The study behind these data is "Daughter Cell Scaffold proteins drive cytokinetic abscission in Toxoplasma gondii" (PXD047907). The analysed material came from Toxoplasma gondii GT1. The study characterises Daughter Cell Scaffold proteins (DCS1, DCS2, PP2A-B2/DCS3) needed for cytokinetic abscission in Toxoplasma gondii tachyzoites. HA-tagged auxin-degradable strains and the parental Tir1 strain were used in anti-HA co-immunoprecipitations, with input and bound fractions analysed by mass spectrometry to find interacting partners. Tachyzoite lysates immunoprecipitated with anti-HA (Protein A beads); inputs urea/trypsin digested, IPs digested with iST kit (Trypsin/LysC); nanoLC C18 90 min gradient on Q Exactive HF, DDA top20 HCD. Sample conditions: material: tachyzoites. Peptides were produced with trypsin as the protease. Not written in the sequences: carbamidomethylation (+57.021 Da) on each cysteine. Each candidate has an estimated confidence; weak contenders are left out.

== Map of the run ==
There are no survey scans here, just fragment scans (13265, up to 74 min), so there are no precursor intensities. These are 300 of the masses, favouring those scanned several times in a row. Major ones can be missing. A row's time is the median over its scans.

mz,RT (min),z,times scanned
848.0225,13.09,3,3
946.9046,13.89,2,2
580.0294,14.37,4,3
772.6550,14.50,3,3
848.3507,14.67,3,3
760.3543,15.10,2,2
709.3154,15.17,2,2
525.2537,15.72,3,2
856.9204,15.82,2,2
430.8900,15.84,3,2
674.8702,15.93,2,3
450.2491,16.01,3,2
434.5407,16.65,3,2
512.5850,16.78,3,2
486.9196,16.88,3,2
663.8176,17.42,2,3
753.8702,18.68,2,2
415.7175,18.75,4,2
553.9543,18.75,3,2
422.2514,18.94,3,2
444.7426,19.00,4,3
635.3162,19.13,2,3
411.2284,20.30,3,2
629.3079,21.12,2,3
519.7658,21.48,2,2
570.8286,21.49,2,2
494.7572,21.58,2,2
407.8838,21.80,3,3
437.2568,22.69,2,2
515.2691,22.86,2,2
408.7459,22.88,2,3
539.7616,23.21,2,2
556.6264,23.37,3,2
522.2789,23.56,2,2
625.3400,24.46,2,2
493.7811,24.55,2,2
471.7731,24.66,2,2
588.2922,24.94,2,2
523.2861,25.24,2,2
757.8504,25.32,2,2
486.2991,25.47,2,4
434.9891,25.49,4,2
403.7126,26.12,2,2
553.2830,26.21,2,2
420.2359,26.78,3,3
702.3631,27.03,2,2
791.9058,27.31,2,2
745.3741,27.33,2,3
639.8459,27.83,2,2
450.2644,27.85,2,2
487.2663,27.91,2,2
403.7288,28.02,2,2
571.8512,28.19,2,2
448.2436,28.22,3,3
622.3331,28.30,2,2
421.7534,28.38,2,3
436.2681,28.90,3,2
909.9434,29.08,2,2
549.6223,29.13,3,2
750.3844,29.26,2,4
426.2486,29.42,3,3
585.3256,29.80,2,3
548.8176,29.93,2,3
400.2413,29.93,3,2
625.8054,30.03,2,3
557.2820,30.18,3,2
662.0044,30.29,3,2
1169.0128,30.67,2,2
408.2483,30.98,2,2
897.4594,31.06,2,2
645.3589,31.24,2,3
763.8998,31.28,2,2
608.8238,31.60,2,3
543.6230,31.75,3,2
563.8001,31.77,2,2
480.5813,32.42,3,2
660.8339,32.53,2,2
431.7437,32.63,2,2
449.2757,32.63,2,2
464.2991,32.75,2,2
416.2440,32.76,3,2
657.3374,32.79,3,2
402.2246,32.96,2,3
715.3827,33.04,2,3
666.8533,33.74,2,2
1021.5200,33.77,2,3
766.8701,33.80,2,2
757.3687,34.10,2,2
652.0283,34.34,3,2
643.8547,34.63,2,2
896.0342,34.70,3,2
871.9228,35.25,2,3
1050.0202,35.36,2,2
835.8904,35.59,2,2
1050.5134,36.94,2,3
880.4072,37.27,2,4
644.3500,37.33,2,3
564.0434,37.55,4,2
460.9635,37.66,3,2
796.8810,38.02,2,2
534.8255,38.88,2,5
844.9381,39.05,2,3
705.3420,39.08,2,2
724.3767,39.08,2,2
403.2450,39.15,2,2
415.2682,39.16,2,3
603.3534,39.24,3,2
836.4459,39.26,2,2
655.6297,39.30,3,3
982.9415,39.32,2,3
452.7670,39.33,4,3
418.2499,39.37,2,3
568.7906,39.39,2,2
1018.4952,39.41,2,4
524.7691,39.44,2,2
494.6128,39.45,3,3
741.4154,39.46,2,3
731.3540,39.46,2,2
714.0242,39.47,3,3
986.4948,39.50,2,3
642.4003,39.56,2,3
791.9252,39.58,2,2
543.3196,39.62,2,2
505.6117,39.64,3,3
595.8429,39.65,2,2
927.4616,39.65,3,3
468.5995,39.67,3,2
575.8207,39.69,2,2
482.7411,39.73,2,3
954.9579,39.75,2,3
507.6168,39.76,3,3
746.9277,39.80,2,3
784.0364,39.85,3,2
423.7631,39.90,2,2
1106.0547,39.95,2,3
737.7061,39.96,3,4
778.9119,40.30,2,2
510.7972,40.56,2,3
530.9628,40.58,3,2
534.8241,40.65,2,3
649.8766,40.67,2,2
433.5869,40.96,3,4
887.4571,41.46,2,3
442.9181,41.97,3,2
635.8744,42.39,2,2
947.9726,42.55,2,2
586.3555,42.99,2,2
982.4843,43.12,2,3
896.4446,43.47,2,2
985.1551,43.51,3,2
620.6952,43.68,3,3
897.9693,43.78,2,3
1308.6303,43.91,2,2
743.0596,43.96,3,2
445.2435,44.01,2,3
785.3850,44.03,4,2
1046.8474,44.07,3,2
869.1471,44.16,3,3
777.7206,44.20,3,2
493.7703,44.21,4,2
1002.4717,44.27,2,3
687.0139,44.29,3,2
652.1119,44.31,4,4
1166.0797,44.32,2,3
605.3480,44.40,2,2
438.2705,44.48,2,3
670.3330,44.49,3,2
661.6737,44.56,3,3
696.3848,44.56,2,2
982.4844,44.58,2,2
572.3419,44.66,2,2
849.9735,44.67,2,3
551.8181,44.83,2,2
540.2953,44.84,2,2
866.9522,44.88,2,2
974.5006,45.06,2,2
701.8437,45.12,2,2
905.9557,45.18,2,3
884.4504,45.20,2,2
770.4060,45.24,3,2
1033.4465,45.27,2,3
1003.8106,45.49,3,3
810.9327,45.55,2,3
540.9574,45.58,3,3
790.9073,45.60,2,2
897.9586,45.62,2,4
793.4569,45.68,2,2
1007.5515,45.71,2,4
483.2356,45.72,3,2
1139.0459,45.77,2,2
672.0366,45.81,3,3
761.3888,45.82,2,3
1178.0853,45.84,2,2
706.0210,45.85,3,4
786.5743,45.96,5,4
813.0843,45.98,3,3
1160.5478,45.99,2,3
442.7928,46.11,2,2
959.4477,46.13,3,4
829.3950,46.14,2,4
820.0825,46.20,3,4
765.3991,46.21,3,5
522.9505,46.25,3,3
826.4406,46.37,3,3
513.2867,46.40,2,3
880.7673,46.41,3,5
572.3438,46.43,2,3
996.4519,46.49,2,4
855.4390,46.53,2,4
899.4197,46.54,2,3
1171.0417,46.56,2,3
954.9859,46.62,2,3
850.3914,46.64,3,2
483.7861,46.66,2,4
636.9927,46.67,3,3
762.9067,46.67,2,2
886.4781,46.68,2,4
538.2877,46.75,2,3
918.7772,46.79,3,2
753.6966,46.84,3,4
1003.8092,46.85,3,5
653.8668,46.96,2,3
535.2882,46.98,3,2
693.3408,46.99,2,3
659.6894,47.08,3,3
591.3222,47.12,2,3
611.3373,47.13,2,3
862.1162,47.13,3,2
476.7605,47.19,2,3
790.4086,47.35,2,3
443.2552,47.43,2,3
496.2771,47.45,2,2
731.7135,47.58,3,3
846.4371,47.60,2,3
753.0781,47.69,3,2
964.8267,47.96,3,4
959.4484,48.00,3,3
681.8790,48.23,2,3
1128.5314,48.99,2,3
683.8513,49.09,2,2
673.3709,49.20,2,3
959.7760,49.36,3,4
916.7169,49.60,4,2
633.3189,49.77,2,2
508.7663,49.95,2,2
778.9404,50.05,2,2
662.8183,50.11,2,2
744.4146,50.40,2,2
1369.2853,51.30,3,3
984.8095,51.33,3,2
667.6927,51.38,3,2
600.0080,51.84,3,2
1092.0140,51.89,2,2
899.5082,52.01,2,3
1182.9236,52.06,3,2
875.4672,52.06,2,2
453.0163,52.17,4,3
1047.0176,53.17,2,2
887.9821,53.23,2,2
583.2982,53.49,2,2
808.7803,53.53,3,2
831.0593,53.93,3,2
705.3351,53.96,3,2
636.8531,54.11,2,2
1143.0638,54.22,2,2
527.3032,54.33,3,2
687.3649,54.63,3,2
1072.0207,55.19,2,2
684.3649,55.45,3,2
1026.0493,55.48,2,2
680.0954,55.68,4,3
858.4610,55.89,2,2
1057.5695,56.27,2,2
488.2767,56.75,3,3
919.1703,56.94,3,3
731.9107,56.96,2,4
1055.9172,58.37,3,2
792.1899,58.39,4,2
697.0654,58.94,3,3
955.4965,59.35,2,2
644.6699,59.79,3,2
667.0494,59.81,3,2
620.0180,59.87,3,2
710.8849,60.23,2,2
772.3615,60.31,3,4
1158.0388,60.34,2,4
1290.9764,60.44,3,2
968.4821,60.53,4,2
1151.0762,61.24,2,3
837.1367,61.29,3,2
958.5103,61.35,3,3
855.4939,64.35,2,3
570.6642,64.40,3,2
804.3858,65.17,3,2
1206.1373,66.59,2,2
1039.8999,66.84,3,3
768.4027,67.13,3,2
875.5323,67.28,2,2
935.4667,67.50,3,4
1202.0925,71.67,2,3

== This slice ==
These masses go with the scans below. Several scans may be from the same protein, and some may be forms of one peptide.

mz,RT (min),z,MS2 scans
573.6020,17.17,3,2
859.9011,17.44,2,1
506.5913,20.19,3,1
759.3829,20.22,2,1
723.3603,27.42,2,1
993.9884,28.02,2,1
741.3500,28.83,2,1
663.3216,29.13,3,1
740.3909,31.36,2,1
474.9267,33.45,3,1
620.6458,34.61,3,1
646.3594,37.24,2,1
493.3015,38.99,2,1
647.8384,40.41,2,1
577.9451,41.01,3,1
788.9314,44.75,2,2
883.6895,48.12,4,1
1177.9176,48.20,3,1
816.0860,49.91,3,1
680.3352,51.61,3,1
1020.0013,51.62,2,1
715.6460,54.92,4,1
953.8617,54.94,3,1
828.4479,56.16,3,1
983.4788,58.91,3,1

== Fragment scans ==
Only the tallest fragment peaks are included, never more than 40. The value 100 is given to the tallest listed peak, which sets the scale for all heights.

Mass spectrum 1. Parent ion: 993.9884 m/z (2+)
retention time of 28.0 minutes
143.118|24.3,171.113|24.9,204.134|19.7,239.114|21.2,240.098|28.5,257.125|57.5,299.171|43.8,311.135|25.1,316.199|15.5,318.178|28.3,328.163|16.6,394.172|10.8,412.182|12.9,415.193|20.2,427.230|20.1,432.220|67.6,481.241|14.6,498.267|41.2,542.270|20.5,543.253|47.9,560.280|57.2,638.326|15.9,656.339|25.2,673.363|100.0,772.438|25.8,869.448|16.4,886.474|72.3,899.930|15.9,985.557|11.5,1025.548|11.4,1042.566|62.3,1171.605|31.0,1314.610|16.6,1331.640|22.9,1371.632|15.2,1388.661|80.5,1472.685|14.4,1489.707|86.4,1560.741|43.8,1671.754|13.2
Assignments:
- 143.118: a2
- 171.113: b2
- 204.134: y2
- 257.125: int(QQ)
- 299.171: b3
- 318.178: y3
- 328.163: int(QQA)
- 415.193: y4-NH3
- 427.230: b4
- 432.220: y4
- 481.241: b5-NH3
- 498.267: b5
- 543.253: y5-NH3
- 560.280: y5
- 638.326: b7-H2O
- 656.339: b7
- 673.363: y6
- 772.438: y7
- 869.448: y8-NH3
- 886.474: y8
- 899.930: y17-H2O++
- 1042.566: y10
- 1171.605: y11
- 1314.610: b13
- 1331.640: y12
- 1371.632: y13-NH3
- 1388.661: y13
- 1472.685: y14-NH3
- 1489.707: y14
- 1560.741: y15
Peptide: AVQQATGCEGVNVLQNNGK [99%]
Source protein: Putative Hit family protein involved in cell-cycle regulation (TGGT1_243580, A0A125YTN5)

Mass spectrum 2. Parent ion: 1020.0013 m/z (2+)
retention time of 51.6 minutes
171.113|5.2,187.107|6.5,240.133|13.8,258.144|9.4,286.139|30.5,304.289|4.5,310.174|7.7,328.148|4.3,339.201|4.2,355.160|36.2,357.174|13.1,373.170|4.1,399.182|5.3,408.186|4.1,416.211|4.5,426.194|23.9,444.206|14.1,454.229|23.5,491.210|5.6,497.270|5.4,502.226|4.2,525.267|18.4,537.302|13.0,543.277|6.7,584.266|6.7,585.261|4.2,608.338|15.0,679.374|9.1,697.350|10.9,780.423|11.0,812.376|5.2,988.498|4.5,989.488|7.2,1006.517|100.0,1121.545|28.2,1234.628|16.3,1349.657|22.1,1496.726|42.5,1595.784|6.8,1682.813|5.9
Assignments:
- 171.113: int(VA)
- 187.107: int(SV)
- 258.144: a3
- 286.139: b3
- 310.174: y2
- 328.148: int(PET)
- 357.174: b4
- 373.170: int(DVAS)
- 416.211: a5
- 426.194: b5-H2O
- 444.206: b5
- 491.210: int(FDLD)
- 525.267: b6-H2O
- 537.302: y4
- 543.277: b6
- 584.266: int(PETAAN)
- 608.338: y5
- 679.374: y6
- 780.423: y7
- 988.498: y9-H2O
- 989.488: y9-NH3
- 1006.517: y9
- 1121.545: y10
- 1234.628: y11
- 1349.657: y12
- 1496.726: y13
- 1595.784: y14
- 1682.813: y15
Peptide: ADVASVFDLDPETAANLYK [99%]
Source protein: Putative Hit family protein involved in cell-cycle regulation (TGGT1_243580, A0A125YTN5)

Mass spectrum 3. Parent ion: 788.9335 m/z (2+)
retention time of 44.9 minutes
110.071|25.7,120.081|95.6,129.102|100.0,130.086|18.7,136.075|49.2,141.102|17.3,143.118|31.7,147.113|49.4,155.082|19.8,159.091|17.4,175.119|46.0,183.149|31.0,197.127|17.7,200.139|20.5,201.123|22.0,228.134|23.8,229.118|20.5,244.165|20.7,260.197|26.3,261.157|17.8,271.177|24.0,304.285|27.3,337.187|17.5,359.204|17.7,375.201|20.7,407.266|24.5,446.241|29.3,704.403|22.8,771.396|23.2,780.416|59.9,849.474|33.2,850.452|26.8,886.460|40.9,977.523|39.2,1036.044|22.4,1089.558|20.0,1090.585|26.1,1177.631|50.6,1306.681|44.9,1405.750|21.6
Assignments: -
Peptide: not identified

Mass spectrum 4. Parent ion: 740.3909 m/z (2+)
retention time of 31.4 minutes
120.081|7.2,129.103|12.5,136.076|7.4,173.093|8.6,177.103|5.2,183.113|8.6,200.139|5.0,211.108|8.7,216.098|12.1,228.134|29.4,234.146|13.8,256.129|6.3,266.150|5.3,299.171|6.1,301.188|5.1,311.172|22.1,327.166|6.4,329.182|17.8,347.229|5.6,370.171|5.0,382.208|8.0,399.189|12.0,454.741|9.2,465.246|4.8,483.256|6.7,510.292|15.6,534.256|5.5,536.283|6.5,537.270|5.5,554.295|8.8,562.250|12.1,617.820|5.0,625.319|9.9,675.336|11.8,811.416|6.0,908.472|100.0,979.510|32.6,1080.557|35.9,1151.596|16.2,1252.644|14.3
Assignments:
- 129.103: y1-H2O
- 136.076: immonium Y
- 173.093: int(TA)
- 200.139: a2
- 211.108: b2-NH3
- 216.098: int(NT)
- 228.134: b2
- 234.146: y2
- 256.129: int(APS)
- 301.188: a3
- 311.172: b3-H2O
- 329.182: b3
- 347.229: y3
- 382.208: b4-H2O
- 399.189: int(PSVD)
- 454.741: y8++
- 483.256: b5-H2O
- 510.292: y4
- 554.295: b6-H2O
- 562.250: int(PSVDY)
- 617.820: y12-H2O++
- 625.319: y5
- 675.336: y13-NH3++
- 811.416: y7
- 908.472: y8
- 979.510: y9
- 1080.557: y10
- 1151.596: y11
- 1252.644: y12
Peptide: LNTATAPSVDYISK [99%]
Source protein: Proteasome subunit alpha type (TGGT1_258150, A0A125YZI1)

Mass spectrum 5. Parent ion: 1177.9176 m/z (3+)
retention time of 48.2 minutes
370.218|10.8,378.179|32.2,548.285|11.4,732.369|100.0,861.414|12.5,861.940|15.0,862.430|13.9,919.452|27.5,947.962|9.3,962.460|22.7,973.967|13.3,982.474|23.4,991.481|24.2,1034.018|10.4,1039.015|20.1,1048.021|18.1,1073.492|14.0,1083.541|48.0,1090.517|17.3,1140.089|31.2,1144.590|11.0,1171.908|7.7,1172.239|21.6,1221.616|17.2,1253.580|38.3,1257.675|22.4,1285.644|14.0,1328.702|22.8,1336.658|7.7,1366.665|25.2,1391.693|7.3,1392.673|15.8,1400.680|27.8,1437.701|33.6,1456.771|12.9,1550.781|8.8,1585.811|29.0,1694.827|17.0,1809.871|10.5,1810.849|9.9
Assignments:
- 370.218: b4
- 378.179: y3
- 548.285: y5
- 732.369: y7
- 861.414: y8
- 861.940: b17++
- 919.452: b18++
- 947.962: b19++
- 962.460: y9
- 973.967: y18++
- 982.474: b20-H2O++
- 991.481: b20++
- 1039.015: b21-H2O++
- 1048.021: b21++
- 1073.492: y10-NH3
- 1083.541: b22++
- 1090.517: y10
- 1140.089: b23++
- 1144.590: b11
- 1171.908: precursor-H2O+++
- 1172.239: precursor-NH3+++
- 1221.616: b24++
- 1253.580: y11
- 1257.675: b12
- 1285.644: b25++
- 1328.702: b13
- 1366.665: y12
- 1391.693: b27-H2O++
- 1400.680: b27++
- 1437.701: y13
- 1456.771: b15
- 1550.781: y14
- 1585.811: b16
- 1694.827: y16
- 1809.871: y17
Peptide: GGVRPFGLSCLIAGAEHDGSIALYQTEPSGICAK [99%]
Source protein: Proteasome subunit alpha type (TGGT1_258150, A0A125YZI1)

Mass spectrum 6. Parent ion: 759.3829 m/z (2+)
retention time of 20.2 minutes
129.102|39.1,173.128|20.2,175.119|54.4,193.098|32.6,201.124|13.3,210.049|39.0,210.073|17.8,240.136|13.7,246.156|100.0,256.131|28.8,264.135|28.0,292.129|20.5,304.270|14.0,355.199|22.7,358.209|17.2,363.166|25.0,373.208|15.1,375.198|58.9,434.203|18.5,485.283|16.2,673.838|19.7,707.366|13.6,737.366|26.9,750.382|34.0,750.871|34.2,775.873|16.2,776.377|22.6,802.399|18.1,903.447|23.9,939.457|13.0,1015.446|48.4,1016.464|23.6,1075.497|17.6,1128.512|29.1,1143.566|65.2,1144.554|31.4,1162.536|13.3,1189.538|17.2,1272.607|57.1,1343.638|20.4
Assignments:
- 173.128: int(TV-CO)
- 175.119: y1
- 201.124: int(TV)
- 246.156: y2
- 256.131: b3-H2O
- 355.199: b4-H2O
- 373.208: b4
- 375.198: y3
- 750.382: precursor-H2O++
- 750.871: precursor-NH3++
- 1015.446: y9-NH3
- 1143.566: b11
- 1272.607: b12
- 1343.638: b13
Peptide: ATTVLGAEREDEAR [90%]
Source protein: Ribokinase (TGGT1_305030, S7UH56)

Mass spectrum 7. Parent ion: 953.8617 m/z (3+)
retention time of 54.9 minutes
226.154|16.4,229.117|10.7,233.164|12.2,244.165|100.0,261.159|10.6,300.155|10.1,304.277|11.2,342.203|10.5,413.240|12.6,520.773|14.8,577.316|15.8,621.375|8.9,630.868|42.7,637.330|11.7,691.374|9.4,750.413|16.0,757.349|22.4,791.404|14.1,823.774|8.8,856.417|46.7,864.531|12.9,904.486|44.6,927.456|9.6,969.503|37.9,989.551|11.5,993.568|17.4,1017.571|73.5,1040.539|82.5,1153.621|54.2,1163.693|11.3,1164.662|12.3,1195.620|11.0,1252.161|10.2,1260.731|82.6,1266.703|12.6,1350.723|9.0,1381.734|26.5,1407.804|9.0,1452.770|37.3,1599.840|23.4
Assignments:
- 226.154: y2-H2O
- 229.117: int(LD)
- 233.164: a2
- 244.165: y2
- 261.159: b2
- 300.155: int(LDA)
- 342.203: int(ILD)
- 413.240: int(AILD)
- 520.773: b9++
- 577.316: b10++
- 630.868: y12++
- 691.374: b12++
- 757.349: b6
- 856.417: b7
- 864.531: y8
- 969.503: b8
- 993.568: y9
- 1040.539: b9
- 1153.621: b10
- 1195.620: b22++
- 1252.161: b23++
- 1260.731: y12
- 1266.703: b11
- 1381.734: b12
- 1407.804: y13
- 1452.770: b13
- 1599.840: b14
Peptide: IFETEHVIAILDAFPAVEGHSLLIPK [99%]
Source protein: Putative Hit family protein involved in cell-cycle regulation (TGGT1_243580, A0A125YTN5)

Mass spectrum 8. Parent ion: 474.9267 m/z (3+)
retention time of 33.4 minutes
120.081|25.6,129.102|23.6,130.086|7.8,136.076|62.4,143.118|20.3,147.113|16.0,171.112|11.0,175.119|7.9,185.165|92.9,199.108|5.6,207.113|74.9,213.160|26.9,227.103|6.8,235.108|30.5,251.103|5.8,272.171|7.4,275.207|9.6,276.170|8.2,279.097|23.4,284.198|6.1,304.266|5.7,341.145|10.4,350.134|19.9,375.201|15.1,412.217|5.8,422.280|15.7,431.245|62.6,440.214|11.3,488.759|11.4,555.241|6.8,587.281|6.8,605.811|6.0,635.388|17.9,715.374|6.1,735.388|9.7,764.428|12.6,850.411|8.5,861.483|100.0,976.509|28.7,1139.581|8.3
Assignments:
- 120.081: immonium F
- 129.102: y1-H2O
- 130.086: y1-NH3
- 136.076: immonium Y
- 143.118: int(VA-CO)
- 147.113: y1
- 171.112: int(VA)
- 185.165: a2
- 199.108: int(PE-CO)
- 207.113: int(AY-CO)
- 213.160: b2
- 227.103: int(PE)
- 235.108: int(AY)
- 251.103: int(YD-CO)
- 275.207: y2
- 276.170: int(FK)
- 279.097: int(YD)
- 284.198: b3
- 341.145: int(PEN)
- 350.134: int(AYD)
- 422.280: y3
- 431.245: y7++
- 440.214: int(PENV)
- 488.759: y8++
- 587.281: int(PENVF)
- 605.811: y10++
- 635.388: y5
- 715.374: int(PENVFK)
- 764.428: y6
- 861.483: y7
- 976.509: y8
- 1139.581: y9
Peptide: IVAYDPENVFKK [99%]
Source protein: Putative Hit family protein involved in cell-cycle regulation (TGGT1_243580, A0A125YTN5)

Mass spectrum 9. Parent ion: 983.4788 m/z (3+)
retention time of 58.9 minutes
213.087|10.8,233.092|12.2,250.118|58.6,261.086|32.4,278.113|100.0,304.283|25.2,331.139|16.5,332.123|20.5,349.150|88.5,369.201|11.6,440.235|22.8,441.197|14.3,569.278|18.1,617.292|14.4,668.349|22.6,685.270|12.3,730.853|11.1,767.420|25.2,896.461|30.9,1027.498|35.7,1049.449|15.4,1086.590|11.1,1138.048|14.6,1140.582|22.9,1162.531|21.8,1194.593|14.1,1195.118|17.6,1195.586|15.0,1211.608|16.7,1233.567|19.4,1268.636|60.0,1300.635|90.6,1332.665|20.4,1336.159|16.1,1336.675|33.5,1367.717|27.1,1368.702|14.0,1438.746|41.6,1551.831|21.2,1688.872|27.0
Assignments:
- 213.087: int(PD)
- 250.118: a2
- 261.086: b2-NH3
- 278.113: b2
- 331.139: b3-H2O
- 332.123: b3-NH3
- 349.150: b3
- 369.201: y3
- 440.235: y4
- 441.197: int(PDLD)
- 569.278: y5
- 668.349: y6
- 685.270: int(PDLDED)
- 767.420: y7
- 896.461: y8
- 1027.498: y9
- 1138.048: y22++
- 1140.582: y10
- 1194.593: y23++
- 1211.608: y11
- 1268.636: y12
- 1300.635: y25++
- 1336.159: y26++
- 1367.717: y13
- 1438.746: y14
- 1551.831: y15
- 1688.872: y16
Peptide: NYAPDLDEDGAVHLAVGALMEVVEAGHR [99%]
Source protein: Proteasome subunit alpha type (TGGT1_258150, A0A125YZI1)

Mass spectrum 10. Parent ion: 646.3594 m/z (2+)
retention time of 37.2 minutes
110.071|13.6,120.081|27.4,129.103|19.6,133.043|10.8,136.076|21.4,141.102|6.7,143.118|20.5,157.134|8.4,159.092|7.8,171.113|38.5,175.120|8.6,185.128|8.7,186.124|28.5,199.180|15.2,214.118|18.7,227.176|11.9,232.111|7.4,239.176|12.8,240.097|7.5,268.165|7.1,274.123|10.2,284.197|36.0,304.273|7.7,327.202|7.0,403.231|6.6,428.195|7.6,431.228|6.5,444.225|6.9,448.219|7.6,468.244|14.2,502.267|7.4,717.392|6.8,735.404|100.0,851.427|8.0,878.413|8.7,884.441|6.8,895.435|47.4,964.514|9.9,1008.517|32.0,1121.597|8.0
Assignments:
- 129.103: y1-H2O
- 133.043: immonium C(cam)
- 136.076: immonium Y
- 143.118: a2
- 157.134: int(AI-CO)
- 171.113: b2
- 185.128: int(AI)
- 199.180: int(IL-CO)
- 227.176: int(IL)
- 268.165: int(PGL)
- 274.123: int(LC)
- 284.197: b3
- 428.195: int(LCPG)
- 431.228: int(PGLY)
- 448.219: y8++
- 468.244: y4
- 502.267: int(PGLYA)
- 717.392: y7-H2O
- 735.404: y7
- 878.413: y8-NH3
- 895.435: y8
- 1008.517: y9
- 1121.597: y10
Peptide: VAILCPGLYASK [90%]
Source protein: Hydrolase, alpha/beta fold family protein (TGGT1_267050, A0A125YZJ0)

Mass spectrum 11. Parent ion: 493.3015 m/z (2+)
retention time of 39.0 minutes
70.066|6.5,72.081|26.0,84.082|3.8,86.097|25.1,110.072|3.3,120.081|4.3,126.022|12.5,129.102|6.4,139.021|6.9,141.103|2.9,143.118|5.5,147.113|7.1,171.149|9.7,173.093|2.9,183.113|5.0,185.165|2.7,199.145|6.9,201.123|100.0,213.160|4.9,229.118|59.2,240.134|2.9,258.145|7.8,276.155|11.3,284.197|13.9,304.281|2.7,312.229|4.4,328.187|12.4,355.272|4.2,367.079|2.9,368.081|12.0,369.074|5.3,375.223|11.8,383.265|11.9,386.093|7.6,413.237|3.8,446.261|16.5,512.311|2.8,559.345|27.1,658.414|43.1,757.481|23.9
Assignments:
- 72.081: immonium V
- 84.082: immonium K-NH3
- 86.097: immonium L/I
- 129.102: y1-H2O
- 147.113: y1
- 171.149: int(VV-CO)
- 185.165: int(LV-CO)
- 199.145: int(VV)
- 201.123: a2
- 213.160: int(LV)
- 229.118: b2
- 258.145: y2-H2O
- 276.155: y2
- 284.197: int(VLA)
- 312.229: int(LVV)
- 328.187: b3
- 375.223: y3
- 383.265: int(VVLA)
- 413.237: int(LAVE)
- 446.261: y4
- 559.345: y5
- 658.414: y6
- 757.481: y7
Peptide: DLVVLAVEK [99%]
Source protein: Proteasome subunit alpha type (TGGT1_258150, A0A125YZI1)

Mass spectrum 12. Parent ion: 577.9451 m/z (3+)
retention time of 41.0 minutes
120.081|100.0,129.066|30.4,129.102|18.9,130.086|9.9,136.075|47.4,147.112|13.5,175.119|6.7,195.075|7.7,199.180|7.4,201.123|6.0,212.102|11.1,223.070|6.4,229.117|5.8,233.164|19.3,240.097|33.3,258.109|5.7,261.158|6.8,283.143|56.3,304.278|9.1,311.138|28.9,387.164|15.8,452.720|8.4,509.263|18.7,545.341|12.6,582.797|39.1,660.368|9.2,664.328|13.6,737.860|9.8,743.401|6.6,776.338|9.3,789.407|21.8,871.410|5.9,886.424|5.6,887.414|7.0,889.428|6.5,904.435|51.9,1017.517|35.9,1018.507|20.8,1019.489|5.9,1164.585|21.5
Assignments:
- 120.081: immonium F
- 129.102: y1-H2O
- 130.086: y1-NH3
- 136.075: immonium Y
- 147.112: y1
- 201.123: int(LD-CO)
- 229.117: int(LD)
- 233.164: int(FL-CO)
- 240.097: b2-H2O
- 258.109: b2
- 261.158: int(FL)
- 283.143: int(FY-CO)
- 311.138: int(FY)
- 387.164: b3-H2O
- 452.720: y7++
- 509.263: y8++
- 545.341: y4
- 582.797: y9++
- 660.368: y5
- 664.328: y10++
- 737.860: y11++
- 789.407: y6
- 886.424: y7-H2O
- 887.414: y7-NH3
- 904.435: y7
- 1017.517: y8
- 1164.585: y9
Peptide: EQFYFLDEDRLEK [99%]
Source protein: Proteasome subunit alpha type (TGGT1_258150, A0A125YZI1)

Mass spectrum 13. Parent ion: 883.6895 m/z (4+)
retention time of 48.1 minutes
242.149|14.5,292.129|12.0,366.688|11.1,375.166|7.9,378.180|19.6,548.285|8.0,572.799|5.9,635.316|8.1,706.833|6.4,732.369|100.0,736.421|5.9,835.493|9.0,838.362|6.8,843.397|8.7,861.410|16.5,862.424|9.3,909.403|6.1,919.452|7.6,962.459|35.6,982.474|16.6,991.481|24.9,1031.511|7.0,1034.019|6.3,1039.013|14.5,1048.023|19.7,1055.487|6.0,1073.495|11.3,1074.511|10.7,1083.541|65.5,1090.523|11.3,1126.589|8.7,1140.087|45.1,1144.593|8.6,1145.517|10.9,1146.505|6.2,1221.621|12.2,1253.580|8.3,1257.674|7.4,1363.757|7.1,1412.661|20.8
The same neutral mass as scan 5, in a different charge state and at about the same time. Recurring here: scan 5's b24++, y3, y5, y7, y8, y9, y10 and y11.
Assignments:
- 242.149: int(IAG)
- 292.129: int(YQ)
- 366.688: y7++
- 378.180: y3
- 548.285: y5
- 572.799: b11++
- 635.316: y6
- 732.369: y7
- 843.397: y8-H2O
- 861.410: y8
- 919.452: b18++
- 962.459: y9
- 982.474: b20-H2O++
- 991.481: b20++
- 1031.511: b10
- 1039.013: b21-H2O++
- 1048.023: b21++
- 1073.495: y10-NH3
- 1083.541: b22++
- 1090.523: y10
- 1126.589: b11-H2O
- 1140.087: b23++
- 1144.593: b11
- 1221.621: b24++
- 1253.580: y11
- 1257.674: b12
Peptide: GGVRPFGLSCLIAGAEHDGSIALYQTEPSGICAK [90%]
Source protein: Proteasome subunit alpha type (TGGT1_258150, A0A125YZI1)

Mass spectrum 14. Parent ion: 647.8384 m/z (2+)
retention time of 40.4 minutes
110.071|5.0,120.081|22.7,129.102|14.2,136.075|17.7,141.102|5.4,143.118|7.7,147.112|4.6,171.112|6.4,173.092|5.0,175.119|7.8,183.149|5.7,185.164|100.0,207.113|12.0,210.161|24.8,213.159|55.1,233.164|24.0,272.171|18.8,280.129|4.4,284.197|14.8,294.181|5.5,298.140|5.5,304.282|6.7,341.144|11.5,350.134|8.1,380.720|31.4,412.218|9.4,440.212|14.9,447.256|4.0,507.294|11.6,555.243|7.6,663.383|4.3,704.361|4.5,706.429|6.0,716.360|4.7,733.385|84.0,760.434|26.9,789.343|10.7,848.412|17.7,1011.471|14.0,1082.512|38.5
Relative to scan 8, the neutral mass is about 128.10 Da lighter. Shared peaks include that scan's b2, b3 and y1. Moved by the same mass: that scan's y3 to 294.181 (y2 here), y5 to 507.294 (y4 here), y7 to 733.385 (y6 here), y8 to 848.412 (y7 here), y9 to 1011.471 (y8 here).
Assignments:
- 120.081: immonium F
- 129.102: y1-H2O
- 136.075: immonium Y
- 143.118: int(VA-CO)
- 147.112: y1
- 171.112: int(VA)
- 185.164: a2
- 213.159: b2
- 284.197: b3
- 294.181: y2
- 341.144: int(PEN)
- 350.134: int(AYD)
- 440.212: int(PENV)
- 447.256: b4
- 507.294: y4
- 716.360: y6-NH3
- 733.385: y6
- 848.412: y7
- 1011.471: y8
- 1082.512: y9
Peptide: IVAYDPENVFK [99%]
Source protein: Putative Hit family protein involved in cell-cycle regulation (TGGT1_243580, A0A125YTN5)

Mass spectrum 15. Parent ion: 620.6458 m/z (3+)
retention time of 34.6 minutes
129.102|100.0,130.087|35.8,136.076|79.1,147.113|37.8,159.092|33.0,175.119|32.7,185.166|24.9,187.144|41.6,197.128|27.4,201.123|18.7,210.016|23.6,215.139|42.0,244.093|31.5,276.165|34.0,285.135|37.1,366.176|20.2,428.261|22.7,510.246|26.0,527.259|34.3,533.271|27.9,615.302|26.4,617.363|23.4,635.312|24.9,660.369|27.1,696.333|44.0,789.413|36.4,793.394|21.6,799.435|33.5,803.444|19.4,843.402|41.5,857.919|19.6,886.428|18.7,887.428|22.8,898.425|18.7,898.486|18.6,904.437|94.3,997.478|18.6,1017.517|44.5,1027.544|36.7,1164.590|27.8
Against scan 12, the neutral mass is about 128.10 Da heavier. Shared peaks include that scan's y1, y5, y6, y7, y8 and y9.
Assignments:
- 129.102: y1-H2O
- 130.087: y1-NH3
- 136.076: immonium Y
- 147.113: y1
- 527.259: b8-H2O++
- 533.271: b4
- 660.369: y5
- 696.333: b5
- 789.413: y6
- 843.402: b6
- 886.428: y7-H2O
- 904.437: y7
- 1017.517: y8
- 1164.590: y9
Peptide: KEQFYFLDEDRLEK [99%]
Source protein: Proteasome subunit alpha type (TGGT1_258150, A0A125YZI1)

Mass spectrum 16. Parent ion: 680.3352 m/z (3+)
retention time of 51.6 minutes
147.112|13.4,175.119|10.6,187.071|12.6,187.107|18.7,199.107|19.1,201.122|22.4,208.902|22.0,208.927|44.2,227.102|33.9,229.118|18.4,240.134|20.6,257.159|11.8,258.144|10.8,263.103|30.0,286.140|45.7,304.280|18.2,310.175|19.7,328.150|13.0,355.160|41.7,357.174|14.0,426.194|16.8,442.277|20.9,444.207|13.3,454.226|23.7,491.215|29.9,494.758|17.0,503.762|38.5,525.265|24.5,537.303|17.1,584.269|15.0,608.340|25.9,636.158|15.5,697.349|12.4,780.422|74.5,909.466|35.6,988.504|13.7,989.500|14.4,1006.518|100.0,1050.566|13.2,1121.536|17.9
The same neutral mass as scan 2, in a different charge state and at about the same time. Shared peaks include scan 2's b4, b5, y2, y4, y5, y7, y9 and y10.
Assignments:
- 147.112: y1
- 187.071: b2
- 187.107: int(SV)
- 199.107: int(PE-CO)
- 201.122: int(DL-CO)
- 227.102: int(PE)
- 229.118: int(DL)
- 258.144: a3
- 263.103: int(FD)
- 286.140: b3
- 310.175: y2
- 328.150: int(PET)
- 357.174: b4
- 426.194: b5-H2O
- 444.207: b5
- 491.215: int(FDLD)
- 494.758: y9-H2O++
- 503.762: y9++
- 525.265: b6-H2O
- 537.303: y4
- 584.269: int(PETAAN)
- 608.340: y5
- 780.422: y7
- 909.466: y8
- 988.504: y9-H2O
- 989.500: y9-NH3
- 1006.518: y9
- 1121.536: y10
Peptide: ADVASVFDLDPETAANLYK [99%]
Source protein: Putative Hit family protein involved in cell-cycle regulation (TGGT1_243580, A0A125YTN5)

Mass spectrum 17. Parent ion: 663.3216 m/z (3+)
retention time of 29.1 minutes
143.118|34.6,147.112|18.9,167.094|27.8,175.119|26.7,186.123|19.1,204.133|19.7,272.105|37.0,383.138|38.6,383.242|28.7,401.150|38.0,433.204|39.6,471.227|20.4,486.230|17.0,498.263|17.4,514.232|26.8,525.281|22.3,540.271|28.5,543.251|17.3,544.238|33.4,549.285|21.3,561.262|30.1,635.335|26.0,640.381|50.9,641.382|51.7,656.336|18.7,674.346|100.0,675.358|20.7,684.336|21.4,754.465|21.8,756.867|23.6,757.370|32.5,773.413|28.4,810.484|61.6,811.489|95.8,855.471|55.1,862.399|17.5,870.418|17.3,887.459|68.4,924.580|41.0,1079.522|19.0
Against scan 1, this peptide measures about 0.98 Da heavier. The peaks in common include that scan's b5, b7 and y2. Moved by the same mass: scan 1's y4 to 433.204, y5 to 561.262, y6 to 674.346, y7 to 773.413, y8 to 887.459.
Assignments:
- 143.118: a2
- 147.112: y1
- 186.123: y2-H2O
- 204.133: y2
- 433.204: y4
- 498.263: b5
- 544.238: y5-NH3
- 561.262: y5
- 656.336: b7
- 674.346: y6
- 773.413: y7
- 870.418: y8-NH3
- 887.459: y8
Peptide: AVQQATGCEGVNVLQNN(deam)GK [90%]; AVQQATGCEGVNVLQN(deam)NGK [10%]
These differ only in where the modification sits.
Source protein: Putative Hit family protein involved in cell-cycle regulation (TGGT1_243580, A0A125YTN5)

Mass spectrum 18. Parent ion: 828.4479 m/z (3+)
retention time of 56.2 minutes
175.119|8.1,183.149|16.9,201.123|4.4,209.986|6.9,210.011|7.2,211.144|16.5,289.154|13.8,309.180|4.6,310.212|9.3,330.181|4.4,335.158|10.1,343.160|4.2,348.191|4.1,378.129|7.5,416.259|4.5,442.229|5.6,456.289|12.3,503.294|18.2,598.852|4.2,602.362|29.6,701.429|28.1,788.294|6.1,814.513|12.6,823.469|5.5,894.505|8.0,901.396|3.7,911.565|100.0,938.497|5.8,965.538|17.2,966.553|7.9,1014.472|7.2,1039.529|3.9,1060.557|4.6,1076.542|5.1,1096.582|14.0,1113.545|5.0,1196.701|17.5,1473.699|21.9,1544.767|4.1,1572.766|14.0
Assignments:
- 175.119: y1
- 183.149: int(PL-CO)
- 201.123: int(TV)
- 211.144: int(PL)
- 310.212: int(VPL)
- 343.160: b4-H2O
- 378.129: int(FDD)
- 416.259: y4
- 442.229: b5-H2O
- 456.289: y9++
- 503.294: y5
- 602.362: y6
- 701.429: y7
- 814.513: y8
- 823.469: b8
- 894.505: b9
- 911.565: y9
- 965.538: b10
- 1096.582: b11
- 1473.699: b14
- 1544.767: a15
- 1572.766: b15
Peptide: SATTVLLHAAMFDDVPLVVSLAGR [99%]
Source protein: Hydrolase, alpha/beta fold family protein (TGGT1_267050, A0A125YZJ0)

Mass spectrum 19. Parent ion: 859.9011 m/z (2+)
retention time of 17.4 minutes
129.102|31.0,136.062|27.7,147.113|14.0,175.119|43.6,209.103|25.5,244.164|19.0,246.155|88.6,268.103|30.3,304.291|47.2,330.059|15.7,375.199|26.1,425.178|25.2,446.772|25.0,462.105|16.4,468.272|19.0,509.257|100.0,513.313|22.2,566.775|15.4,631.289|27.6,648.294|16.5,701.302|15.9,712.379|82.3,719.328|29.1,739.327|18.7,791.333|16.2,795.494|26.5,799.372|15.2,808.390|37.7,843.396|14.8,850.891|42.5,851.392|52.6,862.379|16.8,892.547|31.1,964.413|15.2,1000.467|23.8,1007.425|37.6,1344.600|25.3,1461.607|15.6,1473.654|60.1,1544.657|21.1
Assignments:
- 175.119: y1
- 246.155: y2
- 375.199: y3
- 509.257: y10++
- 566.775: y11++
- 631.289: y12++
- 719.328: y7
- 739.327: y14++
- 843.396: y9-H2O
- 850.891: precursor-H2O++
- 851.392: precursor-NH3++
- 1000.467: b10
- 1344.600: b14
- 1473.654: b15
Peptide: AAVSEEDRAAGASEEAR [99%]
Source protein: Nucleosome assembly protein (Nap) protein (TGGT1_256060, S7UZP6)

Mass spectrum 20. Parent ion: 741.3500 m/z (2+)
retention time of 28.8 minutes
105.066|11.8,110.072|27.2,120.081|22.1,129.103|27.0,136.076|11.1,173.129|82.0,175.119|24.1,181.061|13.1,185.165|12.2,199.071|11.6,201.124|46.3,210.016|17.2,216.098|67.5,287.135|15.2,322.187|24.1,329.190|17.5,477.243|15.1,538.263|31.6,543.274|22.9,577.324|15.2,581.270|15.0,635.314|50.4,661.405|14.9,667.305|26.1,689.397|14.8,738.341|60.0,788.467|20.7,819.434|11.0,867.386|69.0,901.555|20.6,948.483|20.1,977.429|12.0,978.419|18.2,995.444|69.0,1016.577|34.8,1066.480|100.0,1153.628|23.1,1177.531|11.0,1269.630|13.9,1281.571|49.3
Assignments:
- 120.081: immonium F
- 173.129: a2
- 175.119: y1
- 201.124: b2
- 216.098: int(SQ)
- 287.135: int(SQA)
- 322.187: y2
- 538.263: y4
- 667.305: y5
- 738.341: y6
- 867.386: y7
- 977.429: y8-H2O
- 978.419: y8-NH3
- 995.444: y8
- 1066.480: y9
- 1281.571: y11
Peptide: SISQAQEAESEFR [99%]
Source protein: Nucleosome assembly protein (Nap) protein (TGGT1_256060, S7UZP6)

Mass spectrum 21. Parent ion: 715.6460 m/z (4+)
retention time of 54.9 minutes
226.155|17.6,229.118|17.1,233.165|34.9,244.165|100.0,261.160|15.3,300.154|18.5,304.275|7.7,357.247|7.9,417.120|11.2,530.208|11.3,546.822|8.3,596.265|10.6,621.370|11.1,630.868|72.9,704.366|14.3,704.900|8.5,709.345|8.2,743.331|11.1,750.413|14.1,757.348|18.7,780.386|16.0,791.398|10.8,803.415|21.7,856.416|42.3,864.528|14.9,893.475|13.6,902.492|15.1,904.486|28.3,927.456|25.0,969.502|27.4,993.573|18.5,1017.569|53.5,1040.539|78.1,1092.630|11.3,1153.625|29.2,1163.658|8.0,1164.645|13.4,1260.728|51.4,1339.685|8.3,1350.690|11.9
The same neutral mass as scan 7, at another charge and at about the same time. The peaks in common include scan 7's b8, b9, b10, y2, y8, y9, y12 and y12++.
Assignments:
- 226.155: y2-H2O
- 229.118: int(LD)
- 233.165: a2
- 244.165: y2
- 261.160: b2
- 300.154: int(LDA)
- 357.247: y3
- 546.822: y10++
- 630.868: y12++
- 757.348: b6
- 856.416: b7
- 864.528: y8
- 969.502: b8
- 993.573: y9
- 1040.539: b9
- 1092.630: y10
- 1153.625: b10
- 1260.728: y12
Peptide: IFETEHVIAILDAFPAVEGHSLLIPK [99%]
Source protein: Putative Hit family protein involved in cell-cycle regulation (TGGT1_243580, A0A125YTN5)

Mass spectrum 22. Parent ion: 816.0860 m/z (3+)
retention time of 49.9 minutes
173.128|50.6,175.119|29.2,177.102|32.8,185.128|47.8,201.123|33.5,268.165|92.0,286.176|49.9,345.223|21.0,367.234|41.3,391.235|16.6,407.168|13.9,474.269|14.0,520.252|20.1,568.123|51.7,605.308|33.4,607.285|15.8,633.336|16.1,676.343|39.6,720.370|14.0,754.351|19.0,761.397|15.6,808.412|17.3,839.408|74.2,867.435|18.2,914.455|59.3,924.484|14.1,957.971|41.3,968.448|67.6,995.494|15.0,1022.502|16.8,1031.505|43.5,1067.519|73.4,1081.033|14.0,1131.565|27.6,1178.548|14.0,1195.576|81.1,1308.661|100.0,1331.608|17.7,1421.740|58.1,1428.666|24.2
Assignments:
- 173.128: int(TV-CO)
- 175.119: y1
- 185.128: b2
- 201.123: int(TV)
- 268.165: b3-H2O
- 286.176: b3
- 345.223: y3
- 367.234: b4-H2O
- 407.168: int(PDGH)
- 474.269: y4
- 520.252: int(PDGHL)
- 605.308: y5
- 633.336: int(PDGHLL)
- 676.343: y6
- 808.412: y14++
- 839.408: y7
- 914.455: y16++
- 957.971: y17++
- 968.448: y8
- 1022.502: y18-H2O++
- 1031.505: y18++
- 1067.519: y9
- 1081.033: y19++
- 1131.565: y20++
- 1178.548: y10-NH3
- 1195.576: y10
- 1308.661: y11
- 1421.740: y12
Peptide: AITVFSPDGHLLQVEYAMEAVR [99%]
Source protein: Proteasome subunit alpha type (TGGT1_258150, A0A125YZI1)

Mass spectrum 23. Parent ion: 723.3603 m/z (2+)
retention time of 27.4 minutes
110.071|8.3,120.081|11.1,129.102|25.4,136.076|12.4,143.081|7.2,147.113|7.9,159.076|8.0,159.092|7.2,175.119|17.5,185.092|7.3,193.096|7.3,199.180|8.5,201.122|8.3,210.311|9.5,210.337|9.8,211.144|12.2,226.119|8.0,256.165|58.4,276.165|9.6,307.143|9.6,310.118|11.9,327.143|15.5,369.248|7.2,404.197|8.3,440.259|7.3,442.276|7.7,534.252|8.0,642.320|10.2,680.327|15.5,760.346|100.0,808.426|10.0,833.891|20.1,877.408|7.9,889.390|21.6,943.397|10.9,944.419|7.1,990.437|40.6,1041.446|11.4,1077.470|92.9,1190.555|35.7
Assignments:
- 143.081: b2
- 175.119: y1
- 201.122: int(LS)
- 256.165: b3
- 276.165: y2
- 369.248: b4
- 534.252: y4
- 760.346: y6
- 889.390: y7
- 990.437: y8
- 1077.470: y9
- 1190.555: y10
Peptide: AAILSTEPEEETR [99%]
Source protein: Nucleosome assembly protein (Nap) protein (TGGT1_256060, S7UZP6)

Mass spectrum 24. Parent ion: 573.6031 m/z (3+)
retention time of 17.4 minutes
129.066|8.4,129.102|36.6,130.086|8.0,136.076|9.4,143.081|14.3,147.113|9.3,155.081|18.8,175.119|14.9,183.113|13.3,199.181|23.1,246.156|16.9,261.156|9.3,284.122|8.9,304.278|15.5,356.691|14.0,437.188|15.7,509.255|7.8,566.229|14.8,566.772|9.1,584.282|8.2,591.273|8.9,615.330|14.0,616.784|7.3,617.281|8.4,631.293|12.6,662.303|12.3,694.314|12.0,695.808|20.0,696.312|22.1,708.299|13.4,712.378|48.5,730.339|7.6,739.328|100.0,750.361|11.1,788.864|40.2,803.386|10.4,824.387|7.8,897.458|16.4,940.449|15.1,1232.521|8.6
Same neutral mass as scan 19, at another charge and at about the same time. The peaks in common include that scan's y1, y2, y10++, y11++, y12++ and y14++.
Assignments:
- 143.081: b2
- 175.119: y1
- 246.156: y2
- 509.255: y10++
- 566.772: y11++
- 591.273: y5
- 631.293: y12++
- 662.303: y6
- 695.808: y13++
- 696.312: y13++ iso1
- 739.328: y14++
- 788.864: y15++
- 824.387: y16++
Peptide: AAVSEEDRAAGASEEAR [99%]
Source protein: Nucleosome assembly protein (Nap) protein (TGGT1_256060, S7UZP6)
Further peaks fit a co-eluting peptide: HANNEQQGGAPPQGWK (3+, m/z 573.60): y1 147.113, b4 437.188, b5 566.229, y6 712.378, y9 897.458

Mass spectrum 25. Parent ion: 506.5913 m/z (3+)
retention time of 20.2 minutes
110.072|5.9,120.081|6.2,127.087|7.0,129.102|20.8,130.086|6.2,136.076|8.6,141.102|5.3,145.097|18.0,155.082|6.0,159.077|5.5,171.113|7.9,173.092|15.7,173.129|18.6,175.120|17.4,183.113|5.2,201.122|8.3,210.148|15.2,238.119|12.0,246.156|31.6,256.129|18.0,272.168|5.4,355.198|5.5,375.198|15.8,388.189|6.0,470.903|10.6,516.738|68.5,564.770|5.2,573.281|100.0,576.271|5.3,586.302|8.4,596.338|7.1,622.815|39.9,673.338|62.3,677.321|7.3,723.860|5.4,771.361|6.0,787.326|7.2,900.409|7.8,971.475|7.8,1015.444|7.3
The same neutral mass as scan 6, at another charge and at about the same time. Shared peaks include scan 6's y1, y2 and y3.
Assignments:
- 145.097: a2
- 155.082: b2-H2O
- 171.113: int(LG)
- 173.092: b2
- 173.129: int(TV-CO)
- 175.120: y1
- 183.113: int(TV-H2O)
- 201.122: int(TV)
- 246.156: y2
- 256.129: b3-H2O
- 355.198: b4-H2O
- 375.198: y3
- 388.189: y6++
- 516.738: y9++
- 564.770: y10-NH3++
- 573.281: y10++
- 596.338: b7-H2O
- 622.815: y11++
- 673.338: y12++
- 723.860: y13++
- 1015.444: y9-NH3
Peptide: ATTVLGAEREDEAR [99%]
Source protein: Ribokinase (TGGT1_305030, S7UH56)

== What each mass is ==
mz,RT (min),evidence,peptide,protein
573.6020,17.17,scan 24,AAVSEEDRAAGASEEAR,Nucleosome assembly protein (Nap) protein (S7UZP6)
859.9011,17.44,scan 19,AAVSEEDRAAGASEEAR,Nucleosome assembly protein (Nap) protein (S7UZP6)
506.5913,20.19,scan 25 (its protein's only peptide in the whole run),ATTVLGAEREDEAR,Ribokinase (S7UH56) (rests on one peptide)
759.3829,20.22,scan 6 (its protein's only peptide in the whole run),ATTVLGAEREDEAR,Ribokinase (S7UH56) (rests on one peptide)
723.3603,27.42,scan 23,AAILSTEPEEETR,Nucleosome assembly protein (Nap) protein (S7UZP6)
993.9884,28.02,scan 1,AVQQATGCEGVNVLQNNGK,Putative Hit family protein involved in cell-cycle regulation (A0A125YTN5)
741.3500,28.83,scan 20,SISQAQEAESEFR,Nucleosome assembly protein (Nap) protein (S7UZP6)
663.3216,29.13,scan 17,AVQQATGCEGVNVLQNN(deam)GK (site uncertain),Putative Hit family protein involved in cell-cycle regulation (A0A125YTN5)
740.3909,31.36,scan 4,LNTATAPSVDYISK,Proteasome subunit alpha type (A0A125YZI1)
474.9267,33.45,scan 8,IVAYDPENVFKK,Putative Hit family protein involved in cell-cycle regulation (A0A125YTN5)
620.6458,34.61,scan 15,KEQFYFLDEDRLEK,Proteasome subunit alpha type (A0A125YZI1)
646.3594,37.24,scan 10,VAILCPGLYASK,"Hydrolase, alpha/beta fold family protein (A0A125YZJ0)"
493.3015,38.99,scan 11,DLVVLAVEK,Proteasome subunit alpha type (A0A125YZI1)
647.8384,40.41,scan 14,IVAYDPENVFK,Putative Hit family protein involved in cell-cycle regulation (A0A125YTN5)
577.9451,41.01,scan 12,EQFYFLDEDRLEK,Proteasome subunit alpha type (A0A125YZI1)
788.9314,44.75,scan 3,unknown,-
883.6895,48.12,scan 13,GGVRPFGLSCLIAGAEHDGSIALYQTEPSGICAK,Proteasome subunit alpha type (A0A125YZI1)
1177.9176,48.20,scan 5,GGVRPFGLSCLIAGAEHDGSIALYQTEPSGICAK,Proteasome subunit alpha type (A0A125YZI1)
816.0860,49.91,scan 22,AITVFSPDGHLLQVEYAMEAVR,Proteasome subunit alpha type (A0A125YZI1)
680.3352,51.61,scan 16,ADVASVFDLDPETAANLYK,Putative Hit family protein involved in cell-cycle regulation (A0A125YTN5)
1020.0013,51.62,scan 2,ADVASVFDLDPETAANLYK,Putative Hit family protein involved in cell-cycle regulation (A0A125YTN5)
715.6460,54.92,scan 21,IFETEHVIAILDAFPAVEGHSLLIPK,Putative Hit family protein involved in cell-cycle regulation (A0A125YTN5)
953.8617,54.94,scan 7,IFETEHVIAILDAFPAVEGHSLLIPK,Putative Hit family protein involved in cell-cycle regulation (A0A125YTN5)
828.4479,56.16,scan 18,SATTVLLHAAMFDDVPLVVSLAGR,"Hydrolase, alpha/beta fold family protein (A0A125YZJ0)"
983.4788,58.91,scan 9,NYAPDLDEDGAVHLAVGALMEVVEAGHR,Proteasome subunit alpha type (A0A125YZI1)

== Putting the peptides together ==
- Scans 1, 2, 7, 8, 14, 16, 17 and 21: 5 peptides of Putative Hit family protein involved in cell-cycle regulation (TGGT1_243580, A0A125YTN5). These scans cover residues 135-146, 157-201 and 209-227 of its 276 residues.
- Scans 4, 5, 9, 11, 12, 13, 15 and 22: 7 peptides of Proteasome subunit alpha type (TGGT1_258150, A0A125YZI1). These scans cover residues 6-27, 39-47, 96-109, 122-155, 175-202 and 211-224 of its 245 residues.
- Scans 10 and 18: 2 peptides of Hydrolase, alpha/beta fold family protein (TGGT1_267050, A0A125YZJ0). These scans cover residues 42-53 and 122-145 of its 308 residues.
- Scans 19, 20, 23 and 24: 3 peptides of Nucleosome assembly protein (Nap) protein (TGGT1_256060, S7UZP6). These scans cover residues 340-356, 365-377 and 560-572 of its 812 residues.